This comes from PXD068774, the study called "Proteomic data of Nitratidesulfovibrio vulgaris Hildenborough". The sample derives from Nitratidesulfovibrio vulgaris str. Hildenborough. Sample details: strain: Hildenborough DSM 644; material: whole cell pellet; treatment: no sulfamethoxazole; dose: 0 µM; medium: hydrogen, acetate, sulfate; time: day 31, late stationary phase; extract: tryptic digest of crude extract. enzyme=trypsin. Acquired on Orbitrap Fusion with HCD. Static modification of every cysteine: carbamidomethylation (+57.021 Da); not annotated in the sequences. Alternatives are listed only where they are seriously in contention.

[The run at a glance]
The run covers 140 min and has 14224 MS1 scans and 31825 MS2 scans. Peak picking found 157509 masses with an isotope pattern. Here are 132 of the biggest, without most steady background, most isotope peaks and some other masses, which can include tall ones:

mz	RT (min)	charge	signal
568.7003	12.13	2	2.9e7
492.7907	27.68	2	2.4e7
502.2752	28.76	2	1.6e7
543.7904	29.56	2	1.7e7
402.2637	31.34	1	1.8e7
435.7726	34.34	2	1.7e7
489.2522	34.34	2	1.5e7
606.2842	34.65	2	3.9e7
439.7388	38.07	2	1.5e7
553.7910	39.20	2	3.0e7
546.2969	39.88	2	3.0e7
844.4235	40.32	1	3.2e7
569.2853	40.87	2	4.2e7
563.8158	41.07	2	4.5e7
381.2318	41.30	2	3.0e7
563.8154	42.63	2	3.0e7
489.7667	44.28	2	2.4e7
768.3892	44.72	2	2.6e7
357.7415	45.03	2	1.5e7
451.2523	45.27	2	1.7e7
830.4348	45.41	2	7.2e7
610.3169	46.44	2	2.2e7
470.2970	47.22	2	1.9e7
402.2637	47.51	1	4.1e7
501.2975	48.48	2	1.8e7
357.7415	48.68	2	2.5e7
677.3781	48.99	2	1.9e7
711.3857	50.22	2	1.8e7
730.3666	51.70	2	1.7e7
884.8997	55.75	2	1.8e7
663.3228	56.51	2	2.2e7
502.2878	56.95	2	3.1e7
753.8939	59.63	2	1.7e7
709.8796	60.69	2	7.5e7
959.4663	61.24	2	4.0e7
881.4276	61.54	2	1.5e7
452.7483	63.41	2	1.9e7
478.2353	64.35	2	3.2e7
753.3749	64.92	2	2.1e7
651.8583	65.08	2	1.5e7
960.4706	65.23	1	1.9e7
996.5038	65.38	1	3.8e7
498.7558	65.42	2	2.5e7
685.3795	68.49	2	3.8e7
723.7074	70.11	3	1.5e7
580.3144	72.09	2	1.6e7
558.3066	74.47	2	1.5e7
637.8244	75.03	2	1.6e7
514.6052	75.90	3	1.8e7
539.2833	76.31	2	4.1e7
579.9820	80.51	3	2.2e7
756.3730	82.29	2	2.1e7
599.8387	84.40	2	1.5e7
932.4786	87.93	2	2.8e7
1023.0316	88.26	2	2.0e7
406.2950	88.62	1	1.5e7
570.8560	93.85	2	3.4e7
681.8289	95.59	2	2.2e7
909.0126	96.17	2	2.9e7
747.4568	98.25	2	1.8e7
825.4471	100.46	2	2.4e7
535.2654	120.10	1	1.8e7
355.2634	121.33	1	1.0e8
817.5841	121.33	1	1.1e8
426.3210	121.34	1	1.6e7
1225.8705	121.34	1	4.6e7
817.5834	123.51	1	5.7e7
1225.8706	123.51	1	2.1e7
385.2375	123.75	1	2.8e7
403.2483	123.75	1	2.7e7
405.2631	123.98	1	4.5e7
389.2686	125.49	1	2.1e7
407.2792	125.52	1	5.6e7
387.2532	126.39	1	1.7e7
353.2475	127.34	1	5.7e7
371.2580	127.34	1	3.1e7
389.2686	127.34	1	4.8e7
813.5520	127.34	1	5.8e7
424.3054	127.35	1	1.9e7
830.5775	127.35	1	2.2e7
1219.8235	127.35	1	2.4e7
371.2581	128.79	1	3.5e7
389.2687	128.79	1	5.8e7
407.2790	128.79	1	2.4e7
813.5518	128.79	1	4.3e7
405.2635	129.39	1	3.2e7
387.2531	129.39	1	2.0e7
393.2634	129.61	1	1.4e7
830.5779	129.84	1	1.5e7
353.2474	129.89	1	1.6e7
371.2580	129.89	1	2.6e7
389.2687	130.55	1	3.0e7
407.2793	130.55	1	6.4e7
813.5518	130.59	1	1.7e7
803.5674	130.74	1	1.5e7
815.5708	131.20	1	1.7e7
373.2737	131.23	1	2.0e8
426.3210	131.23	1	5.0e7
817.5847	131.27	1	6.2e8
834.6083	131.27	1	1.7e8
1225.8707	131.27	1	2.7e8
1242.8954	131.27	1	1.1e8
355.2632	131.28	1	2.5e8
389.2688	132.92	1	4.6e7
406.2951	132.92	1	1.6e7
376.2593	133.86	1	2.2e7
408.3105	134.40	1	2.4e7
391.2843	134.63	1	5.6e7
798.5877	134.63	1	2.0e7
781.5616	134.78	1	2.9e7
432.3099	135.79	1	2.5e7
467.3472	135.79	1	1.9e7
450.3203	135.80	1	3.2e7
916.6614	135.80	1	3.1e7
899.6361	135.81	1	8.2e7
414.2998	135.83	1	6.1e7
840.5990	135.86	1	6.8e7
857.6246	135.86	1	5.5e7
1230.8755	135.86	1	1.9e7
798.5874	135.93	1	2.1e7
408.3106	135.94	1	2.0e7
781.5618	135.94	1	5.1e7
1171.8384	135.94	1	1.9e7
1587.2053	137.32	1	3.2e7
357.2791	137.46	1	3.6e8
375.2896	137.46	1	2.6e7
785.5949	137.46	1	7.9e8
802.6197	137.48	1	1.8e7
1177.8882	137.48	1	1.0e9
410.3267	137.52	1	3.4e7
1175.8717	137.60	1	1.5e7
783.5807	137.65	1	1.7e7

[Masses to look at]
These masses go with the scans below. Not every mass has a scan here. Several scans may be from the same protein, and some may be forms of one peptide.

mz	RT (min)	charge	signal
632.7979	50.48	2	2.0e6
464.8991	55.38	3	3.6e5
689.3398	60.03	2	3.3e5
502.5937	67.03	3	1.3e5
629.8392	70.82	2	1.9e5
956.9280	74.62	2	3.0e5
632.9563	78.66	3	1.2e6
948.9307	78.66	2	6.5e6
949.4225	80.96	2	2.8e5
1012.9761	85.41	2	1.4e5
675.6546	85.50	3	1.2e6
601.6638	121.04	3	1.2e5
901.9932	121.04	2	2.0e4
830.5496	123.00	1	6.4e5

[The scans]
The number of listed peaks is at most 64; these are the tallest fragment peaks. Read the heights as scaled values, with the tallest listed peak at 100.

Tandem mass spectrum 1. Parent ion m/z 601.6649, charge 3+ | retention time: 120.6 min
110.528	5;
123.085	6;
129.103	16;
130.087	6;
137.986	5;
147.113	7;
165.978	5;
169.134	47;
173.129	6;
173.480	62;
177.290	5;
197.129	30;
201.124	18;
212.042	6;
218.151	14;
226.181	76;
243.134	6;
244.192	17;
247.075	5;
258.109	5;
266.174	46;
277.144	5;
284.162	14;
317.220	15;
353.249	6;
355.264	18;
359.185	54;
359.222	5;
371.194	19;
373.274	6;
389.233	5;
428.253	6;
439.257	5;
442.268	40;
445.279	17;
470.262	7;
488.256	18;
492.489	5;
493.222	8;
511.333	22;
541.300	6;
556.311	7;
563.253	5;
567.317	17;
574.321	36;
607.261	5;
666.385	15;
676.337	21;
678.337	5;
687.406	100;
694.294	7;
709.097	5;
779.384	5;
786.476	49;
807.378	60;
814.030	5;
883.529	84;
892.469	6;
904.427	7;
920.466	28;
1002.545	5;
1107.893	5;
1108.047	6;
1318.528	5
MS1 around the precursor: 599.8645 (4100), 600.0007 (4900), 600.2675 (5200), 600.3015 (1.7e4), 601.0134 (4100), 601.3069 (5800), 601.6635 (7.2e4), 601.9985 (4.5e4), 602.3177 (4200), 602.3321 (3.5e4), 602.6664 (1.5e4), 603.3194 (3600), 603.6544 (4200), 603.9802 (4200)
Interpreted peaks: y1 +K at 147.113 | y2 +A at 218.151 | y3 +V at 317.220 | y4 +Q at 445.279 | y5 +E at 574.321 | y6 +L at 687.406 | y7 +V at 786.476 | y8 +P at 883.529 | y8(2+) at 442.268 | b2 +IS at 201.124 | b6 at 676.337 | b7 +M at 807.378 | b8 +L at 920.466 | y1-18 at 129.103 | y1-17 at 130.087 | y4-17 at 428.253 | y5-18 at 556.311 | b3-18 at 284.162 | a2 at 173.129 | a7 at 779.384 | a8 at 892.469 | internal PV-28 at 169.134 | internal PV at 197.129 | internal LE at 243.134 | internal DM at 247.075 | internal EQ at 258.109 | internal LEQ at 371.194 | internal PVLE at 439.257 | internal VLEQ at 470.262 | internal KDML at 488.256 | internal PVLEQ at 567.317 | internal PVLEQV at 666.385
Candidate: ISTMKDMLPVLEQVAK
Reliability: 99%
From: Chaperonin GroEL (groEL, Q72AL6)

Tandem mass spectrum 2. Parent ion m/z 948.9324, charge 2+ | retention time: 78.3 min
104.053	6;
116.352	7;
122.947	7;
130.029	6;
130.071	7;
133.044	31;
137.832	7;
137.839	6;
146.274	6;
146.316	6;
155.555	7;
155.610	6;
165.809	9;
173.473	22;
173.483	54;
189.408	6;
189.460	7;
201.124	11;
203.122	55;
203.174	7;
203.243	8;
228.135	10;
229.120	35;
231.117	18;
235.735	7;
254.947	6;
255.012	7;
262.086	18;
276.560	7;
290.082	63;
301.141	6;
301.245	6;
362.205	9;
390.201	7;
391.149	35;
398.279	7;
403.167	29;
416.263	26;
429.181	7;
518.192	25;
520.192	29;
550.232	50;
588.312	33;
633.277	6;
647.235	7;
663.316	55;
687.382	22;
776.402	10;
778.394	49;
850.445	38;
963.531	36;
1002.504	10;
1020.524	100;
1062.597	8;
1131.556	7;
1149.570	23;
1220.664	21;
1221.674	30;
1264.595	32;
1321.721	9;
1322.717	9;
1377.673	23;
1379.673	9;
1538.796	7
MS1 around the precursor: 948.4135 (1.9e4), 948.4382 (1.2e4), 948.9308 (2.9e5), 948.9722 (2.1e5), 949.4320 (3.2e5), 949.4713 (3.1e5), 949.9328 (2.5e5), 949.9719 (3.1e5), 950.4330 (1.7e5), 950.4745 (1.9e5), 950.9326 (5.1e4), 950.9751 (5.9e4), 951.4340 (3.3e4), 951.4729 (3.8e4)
Interpreted peaks: y3 +NEK at 390.201 | y4 +C at 550.232 | y5 +L at 663.316 | y6 +I at 776.402 | y8 +PF at 1020.524 | y9 +E at 1149.570 | y10 +D at 1264.595 | y11 +L at 1377.673 | b2 +MV at 231.117 | b3 +C at 391.149 | b4 +E at 520.192 | b5 +L at 633.277 | y8-18 at 1002.504 | y9-18 at 1131.556 | a2 at 203.122 | internal CEL at 403.167 | internal CELD at 518.192 | immonium M at 104.053 | immonium C(cam) at 133.044
Candidate: MVCELDEPFILCNEK
Reliability: 99%
From: Chaperonin GroEL (groEL, Q72AL6)
Looks chimeric with: VEMSETGTVLYVGDGIAR (2+), giving b2 at 229.120 | y4 at 416.263 | y6 at 588.312 | y7 at 687.382 | y8 at 850.445 | y9 at 963.531 | y10 at 1062.597 | y12 at 1220.664 | y13 at 1321.721

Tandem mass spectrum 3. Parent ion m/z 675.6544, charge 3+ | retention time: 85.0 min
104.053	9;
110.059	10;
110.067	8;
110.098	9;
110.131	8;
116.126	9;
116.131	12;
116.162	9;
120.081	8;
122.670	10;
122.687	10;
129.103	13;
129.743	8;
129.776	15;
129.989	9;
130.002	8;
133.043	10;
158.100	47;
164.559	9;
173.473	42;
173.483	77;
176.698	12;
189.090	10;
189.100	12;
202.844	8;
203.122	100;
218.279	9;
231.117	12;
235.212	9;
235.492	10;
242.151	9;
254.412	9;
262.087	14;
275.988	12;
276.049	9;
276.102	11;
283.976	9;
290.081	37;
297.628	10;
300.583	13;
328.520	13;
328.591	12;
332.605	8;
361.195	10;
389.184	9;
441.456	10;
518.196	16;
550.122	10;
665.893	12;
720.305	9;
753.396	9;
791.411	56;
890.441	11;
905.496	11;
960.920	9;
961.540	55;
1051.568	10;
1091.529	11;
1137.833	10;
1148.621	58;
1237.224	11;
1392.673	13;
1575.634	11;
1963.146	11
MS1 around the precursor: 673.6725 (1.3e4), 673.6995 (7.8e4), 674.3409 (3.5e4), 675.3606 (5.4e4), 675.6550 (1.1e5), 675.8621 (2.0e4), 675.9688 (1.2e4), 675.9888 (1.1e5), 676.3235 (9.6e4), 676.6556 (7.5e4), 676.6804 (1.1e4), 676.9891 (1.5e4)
Relative to scan 2, the neutral mass is about 128.09 Da heavier. The peaks in common include that scan's b2. Shifted by that mass: scan 2's y5 to 791.411 (y6 here), y8 to 1148.621 (y9 here), y10 to 1392.673 (y11 here).
Interpreted peaks: y6 at 791.411 | y8 +FI at 1051.568 | y9 +P at 1148.621 | y11 +DE at 1392.673 | y12(2+) +L at 753.396 | b2 +MV at 231.117 | y1-18 at 129.103 | a2 at 203.122 | internal CELD at 518.196 | immonium M at 104.053 | immonium F at 120.081 | immonium C(cam) at 133.043
Candidate: MVCELDEPFILCNEKK
Reliability: 90%
From: Chaperonin GroEL (groEL, Q72AL6)

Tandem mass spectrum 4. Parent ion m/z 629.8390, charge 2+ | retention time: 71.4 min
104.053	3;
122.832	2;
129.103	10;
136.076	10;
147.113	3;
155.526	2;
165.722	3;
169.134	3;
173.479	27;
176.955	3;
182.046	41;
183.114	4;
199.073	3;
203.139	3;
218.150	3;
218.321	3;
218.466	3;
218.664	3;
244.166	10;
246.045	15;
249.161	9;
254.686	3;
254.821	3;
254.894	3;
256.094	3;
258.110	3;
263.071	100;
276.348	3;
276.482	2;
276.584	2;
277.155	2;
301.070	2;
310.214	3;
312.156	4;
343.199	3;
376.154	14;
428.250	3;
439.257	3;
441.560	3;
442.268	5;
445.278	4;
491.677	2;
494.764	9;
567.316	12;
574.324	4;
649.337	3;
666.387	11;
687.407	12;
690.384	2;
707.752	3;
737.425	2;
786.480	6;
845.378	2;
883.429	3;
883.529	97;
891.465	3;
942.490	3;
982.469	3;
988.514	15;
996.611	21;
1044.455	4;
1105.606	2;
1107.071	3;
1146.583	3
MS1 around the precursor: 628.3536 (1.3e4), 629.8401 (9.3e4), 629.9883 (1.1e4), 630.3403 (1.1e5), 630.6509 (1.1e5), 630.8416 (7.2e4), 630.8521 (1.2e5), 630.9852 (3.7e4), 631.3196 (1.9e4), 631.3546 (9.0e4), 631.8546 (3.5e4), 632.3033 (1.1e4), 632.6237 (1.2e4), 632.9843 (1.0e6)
Against scan 1, the neutral mass is about 544.31 Da lighter. The peaks in common include that scan's y1, y2, y4, y5, y6, y7, y8 and y8(2+). Moved by the same mass: scan 1's b7 to 263.071 (b2 here), b8 to 376.154 (b3 here).
Interpreted peaks: y1 +K at 147.113 | y2 +A at 218.150 | y4 +QV at 445.278 | y5 +E at 574.324 | y6 +L at 687.407 | y7 +V at 786.480 | y8 +P at 883.529 | y8(2+) at 442.268 | y9 +L at 996.611 | b2 +DM[Oxidation] at 263.071 | b3 +L at 376.154 | y1-18 at 129.103 | y4-17 at 428.250 | b2-64 at 199.073 | b3-64 at 312.156 | internal EQ at 258.110 | internal LPV at 310.214 | internal PVLE at 439.257 | internal PVLEQ at 567.316 | internal PVLEQV at 666.387 | immonium M at 104.053
Candidate: DM[Oxidation]LPVLEQVAK
Reliability: 99%
From: Chaperonin GroEL (groEL, Q72AL6)
Looks chimeric with: LSAPELLETMR (2+), giving y5 at 649.337 | y7 at 891.465 | y8 at 988.514 | y10 at 1146.583

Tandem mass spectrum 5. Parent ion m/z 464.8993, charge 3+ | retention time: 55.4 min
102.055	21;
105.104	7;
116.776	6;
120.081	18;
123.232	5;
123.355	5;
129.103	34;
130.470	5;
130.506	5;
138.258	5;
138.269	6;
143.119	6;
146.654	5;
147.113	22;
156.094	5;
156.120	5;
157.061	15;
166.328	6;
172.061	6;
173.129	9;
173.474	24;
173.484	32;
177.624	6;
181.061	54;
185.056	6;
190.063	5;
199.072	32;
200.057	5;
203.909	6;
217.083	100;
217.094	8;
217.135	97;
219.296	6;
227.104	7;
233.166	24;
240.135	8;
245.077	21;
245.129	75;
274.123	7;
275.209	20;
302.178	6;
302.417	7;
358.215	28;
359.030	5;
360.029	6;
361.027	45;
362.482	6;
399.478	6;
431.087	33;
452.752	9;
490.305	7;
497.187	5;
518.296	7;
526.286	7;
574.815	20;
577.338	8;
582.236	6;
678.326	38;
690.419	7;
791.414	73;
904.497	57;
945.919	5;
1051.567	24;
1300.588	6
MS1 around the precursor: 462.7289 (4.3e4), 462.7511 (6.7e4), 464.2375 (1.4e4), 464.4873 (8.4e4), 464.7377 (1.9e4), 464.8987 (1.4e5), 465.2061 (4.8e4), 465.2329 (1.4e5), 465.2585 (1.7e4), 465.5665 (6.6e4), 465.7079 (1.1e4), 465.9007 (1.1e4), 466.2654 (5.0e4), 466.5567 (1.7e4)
Interpreted peaks: y1 +K at 147.113 | y2 +K at 275.209 | y4 +NE at 518.296 | y5 +C at 678.326 | y6 +L at 791.414 | y7 +I at 904.497 | y7(2+) at 452.752 | y8 +F at 1051.567 | y8(2+) at 526.286 | y9(2+) +P at 574.815 | b2 +DE at 245.077 | y1-18 at 129.103 | a2 at 217.083 | internal PFI at 358.215 | immonium E at 102.055 | immonium F at 120.081
Candidate: DEPFILCNEKK
Reliability: 99%
From: Chaperonin GroEL (groEL, Q72AL6)

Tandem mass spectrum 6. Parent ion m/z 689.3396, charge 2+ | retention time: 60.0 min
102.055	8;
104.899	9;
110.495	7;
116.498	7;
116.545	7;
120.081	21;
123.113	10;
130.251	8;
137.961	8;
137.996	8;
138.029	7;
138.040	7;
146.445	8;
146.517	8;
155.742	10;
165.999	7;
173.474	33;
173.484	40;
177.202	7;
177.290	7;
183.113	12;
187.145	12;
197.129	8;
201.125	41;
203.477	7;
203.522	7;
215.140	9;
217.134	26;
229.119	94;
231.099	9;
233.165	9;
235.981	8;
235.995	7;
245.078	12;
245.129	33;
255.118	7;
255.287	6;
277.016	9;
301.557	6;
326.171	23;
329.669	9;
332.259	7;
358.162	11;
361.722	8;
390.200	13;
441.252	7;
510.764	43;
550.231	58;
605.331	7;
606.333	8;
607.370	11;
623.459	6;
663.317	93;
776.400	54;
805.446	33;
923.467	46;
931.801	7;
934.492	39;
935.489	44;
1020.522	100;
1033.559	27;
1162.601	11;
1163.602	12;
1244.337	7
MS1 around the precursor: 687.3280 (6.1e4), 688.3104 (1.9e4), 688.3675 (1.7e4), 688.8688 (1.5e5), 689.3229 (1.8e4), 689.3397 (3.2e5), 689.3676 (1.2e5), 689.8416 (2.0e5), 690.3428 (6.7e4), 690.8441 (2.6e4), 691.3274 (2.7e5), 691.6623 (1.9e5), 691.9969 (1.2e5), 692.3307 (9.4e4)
Relative to scan 2, the neutral mass is about 519.19 Da lighter. The peaks in common include scan 2's y3, y4, y5, y6 and y8.
Interpreted peaks: y3 +NEK at 390.200 | y4 +C at 550.231 | y5 +L at 663.317 | y6 +I at 776.400 | y7 +F at 923.467 | y8 +P at 1020.522 | y8(2+) at 510.764 | b2 +LD at 229.119 | b3 +E at 358.162 | a2 at 201.125 | internal PF-28 at 217.134 | internal DE at 245.078 | internal PF at 245.129 | immonium E at 102.055 | immonium F at 120.081
Candidate: LDEPFILCNEK
Reliability: 99%
From: Chaperonin GroEL (groEL, Q72AL6)

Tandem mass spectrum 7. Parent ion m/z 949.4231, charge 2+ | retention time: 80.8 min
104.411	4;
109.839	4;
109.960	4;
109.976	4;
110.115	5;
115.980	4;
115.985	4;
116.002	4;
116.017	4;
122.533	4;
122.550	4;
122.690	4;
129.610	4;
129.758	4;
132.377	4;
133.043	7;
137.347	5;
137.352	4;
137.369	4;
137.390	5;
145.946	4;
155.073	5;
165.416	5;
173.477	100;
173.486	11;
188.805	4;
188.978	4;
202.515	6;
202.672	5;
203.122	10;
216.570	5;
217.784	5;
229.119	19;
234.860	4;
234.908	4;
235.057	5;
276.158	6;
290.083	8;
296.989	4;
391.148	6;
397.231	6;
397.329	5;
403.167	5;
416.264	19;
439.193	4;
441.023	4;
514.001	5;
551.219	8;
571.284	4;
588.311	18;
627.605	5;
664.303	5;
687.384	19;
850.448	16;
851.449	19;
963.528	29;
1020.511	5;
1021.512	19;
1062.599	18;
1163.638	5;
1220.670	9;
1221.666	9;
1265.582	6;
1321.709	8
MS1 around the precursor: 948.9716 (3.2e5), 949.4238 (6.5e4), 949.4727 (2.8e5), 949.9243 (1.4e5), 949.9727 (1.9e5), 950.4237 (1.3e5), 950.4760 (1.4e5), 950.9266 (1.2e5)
Compared with scan 2, this peptide measures about 0.98 Da heavier. Shared peaks include scan 2's b3. Shifted by that mass: scan 2's y4 to 551.219, y5 to 664.303, y8 to 1021.512, y10 to 1265.582.
Interpreted peaks: y2 +EK at 276.158 | y4 +CN[Deamidated] at 551.219 | y5 +L at 664.303 | y8 +PFI at 1021.512 | y10 +DE at 1265.582 | b3 +MVC at 391.148 | a2 at 203.122 | immonium C(cam) at 133.043
Candidate: MVCELDEPFILCN[Deamidated]EK
Reliability: 55%
From: Chaperonin GroEL (groEL, Q72AL6), if the peptide is right

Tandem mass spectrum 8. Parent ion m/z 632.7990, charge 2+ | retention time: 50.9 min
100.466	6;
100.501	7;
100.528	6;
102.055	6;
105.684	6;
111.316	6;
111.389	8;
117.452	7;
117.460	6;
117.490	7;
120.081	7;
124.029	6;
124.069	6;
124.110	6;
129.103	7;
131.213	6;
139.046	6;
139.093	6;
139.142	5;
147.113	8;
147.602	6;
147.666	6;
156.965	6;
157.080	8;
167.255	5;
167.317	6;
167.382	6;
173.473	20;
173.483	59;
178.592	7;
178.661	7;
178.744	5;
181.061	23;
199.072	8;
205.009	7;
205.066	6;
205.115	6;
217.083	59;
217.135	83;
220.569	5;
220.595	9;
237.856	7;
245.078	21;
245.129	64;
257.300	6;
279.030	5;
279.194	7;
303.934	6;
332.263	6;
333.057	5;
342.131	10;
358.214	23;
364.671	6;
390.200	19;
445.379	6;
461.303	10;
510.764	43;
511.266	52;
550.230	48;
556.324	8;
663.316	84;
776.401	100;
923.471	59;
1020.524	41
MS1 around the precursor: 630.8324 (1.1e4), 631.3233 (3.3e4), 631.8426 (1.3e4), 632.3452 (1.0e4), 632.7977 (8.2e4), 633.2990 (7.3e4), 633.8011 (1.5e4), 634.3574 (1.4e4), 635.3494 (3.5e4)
Relative to scan 6, this peptide measures about 113.08 Da lighter. Shared peaks include that scan's y3, y4, y5, y6, y7, y8 and y8(2+). Moved by the same mass: scan 6's b3 to 245.078 (b2 here).
Interpreted peaks: y1 +K at 147.113 | y3 +NE at 390.200 | y4 +C at 550.230 | y5 +L at 663.316 | y6 +I at 776.401 | y7 +F at 923.471 | y8 +P at 1020.524 | y8(2+) at 510.764 | b2 +DE at 245.078 | b3 +P at 342.131 | y1-18 at 129.103 | a2 at 217.083 | internal PF-28 at 217.135 | internal PF at 245.129 | internal PFI at 358.214 | immonium E at 102.055 | immonium F at 120.081 | y8(2+) isotope at 511.266
Candidate: DEPFILCNEK
Reliability: 99%
From: Chaperonin GroEL (groEL, Q72AL6)

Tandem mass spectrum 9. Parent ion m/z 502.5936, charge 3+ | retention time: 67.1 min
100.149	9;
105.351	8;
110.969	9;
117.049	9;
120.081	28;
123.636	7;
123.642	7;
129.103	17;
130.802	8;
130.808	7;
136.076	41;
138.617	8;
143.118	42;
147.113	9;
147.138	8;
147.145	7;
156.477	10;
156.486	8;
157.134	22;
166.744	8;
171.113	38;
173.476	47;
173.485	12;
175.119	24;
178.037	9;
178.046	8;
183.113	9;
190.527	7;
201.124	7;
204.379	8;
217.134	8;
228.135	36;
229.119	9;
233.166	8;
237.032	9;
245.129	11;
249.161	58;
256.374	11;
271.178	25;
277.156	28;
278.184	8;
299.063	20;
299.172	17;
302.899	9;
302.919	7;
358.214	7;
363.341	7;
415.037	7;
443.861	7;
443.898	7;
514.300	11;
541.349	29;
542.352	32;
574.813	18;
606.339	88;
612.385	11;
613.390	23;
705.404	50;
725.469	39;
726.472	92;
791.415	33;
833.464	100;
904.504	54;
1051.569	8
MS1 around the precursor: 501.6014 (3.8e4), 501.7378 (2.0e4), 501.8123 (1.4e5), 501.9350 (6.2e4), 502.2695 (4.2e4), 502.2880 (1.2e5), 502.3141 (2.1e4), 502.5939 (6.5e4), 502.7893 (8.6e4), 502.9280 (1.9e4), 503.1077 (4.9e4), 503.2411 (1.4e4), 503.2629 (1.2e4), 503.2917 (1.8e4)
Relative to scan 5, the neutral mass is about 113.08 Da heavier. The peaks in common include that scan's y1, y6, y7, y8 and y9(2+).
Interpreted peaks: y1 +K at 147.113 | y6 at 791.415 | y7 +I at 904.504 | y8 +F at 1051.569 | y9(2+) +P at 574.813 | b2 +LD at 229.119 | y1-18 at 129.103 | a2 at 201.124 | immonium F at 120.081
Candidate: LDEPFILCNEKK
Reliability: 85%
From: Chaperonin GroEL (groEL, Q72AL6)

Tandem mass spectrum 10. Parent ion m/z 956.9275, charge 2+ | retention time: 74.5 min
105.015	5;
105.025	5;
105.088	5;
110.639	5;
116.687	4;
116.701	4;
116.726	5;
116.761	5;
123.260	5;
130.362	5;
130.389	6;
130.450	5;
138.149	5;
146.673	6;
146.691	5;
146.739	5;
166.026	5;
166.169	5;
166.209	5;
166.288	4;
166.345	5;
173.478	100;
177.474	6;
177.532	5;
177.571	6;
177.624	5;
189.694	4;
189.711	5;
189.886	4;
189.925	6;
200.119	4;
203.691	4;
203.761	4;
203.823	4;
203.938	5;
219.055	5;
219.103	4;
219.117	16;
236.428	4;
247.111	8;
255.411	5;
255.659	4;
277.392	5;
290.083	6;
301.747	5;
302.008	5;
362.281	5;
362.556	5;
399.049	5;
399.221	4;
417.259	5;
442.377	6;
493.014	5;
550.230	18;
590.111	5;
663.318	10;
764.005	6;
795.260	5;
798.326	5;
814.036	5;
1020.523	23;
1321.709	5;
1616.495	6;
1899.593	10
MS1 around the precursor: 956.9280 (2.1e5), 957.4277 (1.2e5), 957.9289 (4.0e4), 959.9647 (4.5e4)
Against scan 2, this peptide measures about 15.99 Da heavier. The peaks in common include that scan's y4, y5 and y8. Shifted by that mass: that scan's b2 to 247.111.
Interpreted peaks: y4 at 550.230 | y5 +L at 663.318 | y8 +PFI at 1020.523 | b2 +M[Oxidation]V at 247.111 | a2 at 219.117
Candidate: M[Oxidation]VCELDEPFILCNEK
Reliability: 90%
From: Chaperonin GroEL (groEL, Q72AL6)

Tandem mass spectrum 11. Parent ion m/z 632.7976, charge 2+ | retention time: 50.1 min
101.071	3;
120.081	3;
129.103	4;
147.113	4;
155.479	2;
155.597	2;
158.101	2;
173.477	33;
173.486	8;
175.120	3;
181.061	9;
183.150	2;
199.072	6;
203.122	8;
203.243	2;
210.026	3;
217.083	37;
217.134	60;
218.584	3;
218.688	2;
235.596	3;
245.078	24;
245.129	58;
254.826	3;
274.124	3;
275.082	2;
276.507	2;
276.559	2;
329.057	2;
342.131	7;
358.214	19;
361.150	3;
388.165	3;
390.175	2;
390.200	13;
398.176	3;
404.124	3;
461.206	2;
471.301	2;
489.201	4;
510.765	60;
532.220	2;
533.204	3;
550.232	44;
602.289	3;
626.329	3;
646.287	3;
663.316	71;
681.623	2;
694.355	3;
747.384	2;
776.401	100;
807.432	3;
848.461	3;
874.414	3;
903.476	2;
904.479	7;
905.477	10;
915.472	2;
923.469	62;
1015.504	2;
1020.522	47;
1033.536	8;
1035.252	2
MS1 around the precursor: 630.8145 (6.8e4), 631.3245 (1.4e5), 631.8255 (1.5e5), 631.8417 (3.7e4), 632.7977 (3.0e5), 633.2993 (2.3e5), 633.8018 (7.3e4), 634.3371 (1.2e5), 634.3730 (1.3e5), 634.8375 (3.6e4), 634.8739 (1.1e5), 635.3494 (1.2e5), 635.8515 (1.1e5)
The same precursor as scan 8. Recurring here: that scan's y1, y3, y4, y5, y6, y7, y8 and y8(2+).
Interpreted peaks: y1 +K at 147.113 | y3 +NE at 390.200 | y4 +C at 550.232 | y5 +L at 663.316 | y6 +I at 776.401 | y7 +F at 923.469 | y8 +P at 1020.522 | y8(2+) at 510.765 | b2 +DE at 245.078 | b3 +P at 342.131 | b4 +F at 489.201 | b5 +I at 602.289 | y1-18 at 129.103 | y4-18 at 532.220 | y4-17 at 533.204 | y5-17 at 646.287 | a2 at 217.083 | a4 at 461.206 | internal PF-28 at 217.134 | internal PF at 245.129 | internal LC at 274.124 | internal CN at 275.082 | internal PFI at 358.214 | internal LCN at 388.165 | internal CNE at 404.124 | internal PFIL at 471.301 | immonium F at 120.081
Candidate: DEPFILCNEK
Reliability: 99%
From: Chaperonin GroEL (groEL, Q72AL6)

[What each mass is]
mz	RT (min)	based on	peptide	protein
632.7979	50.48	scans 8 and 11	DEPFILCNEK	groEL
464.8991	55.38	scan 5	DEPFILCNEKK	groEL
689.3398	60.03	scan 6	LDEPFILCNEK	groEL
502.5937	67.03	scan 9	LDEPFILCNEKK	groEL
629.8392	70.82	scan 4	DM[Oxidation]LPVLEQVAK	groEL
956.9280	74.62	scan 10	M[Oxidation]VCELDEPFILCNEK	groEL
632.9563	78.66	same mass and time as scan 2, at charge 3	MVCELDEPFILCNEK	groEL
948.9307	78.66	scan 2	MVCELDEPFILCNEK	groEL
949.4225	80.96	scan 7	MVCELDEPFILCN[Deamidated]EK (uncertain)	groEL, if the peptide is right
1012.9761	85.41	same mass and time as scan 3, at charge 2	MVCELDEPFILCNEKK	groEL
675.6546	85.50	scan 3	MVCELDEPFILCNEKK	groEL
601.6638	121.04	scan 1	ISTMKDMLPVLEQVAK	groEL
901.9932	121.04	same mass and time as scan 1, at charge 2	ISTMKDMLPVLEQVAK	groEL
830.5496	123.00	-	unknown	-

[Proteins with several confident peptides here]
- Scans 1, 2, 3, 4, 5, 6, 8, 9, 10 and 11: 8 peptides of Chaperonin GroEL (groEL, Q72AL6). These scans cover residues 211-242 of its 547 residues. Scan 7 may belong here too.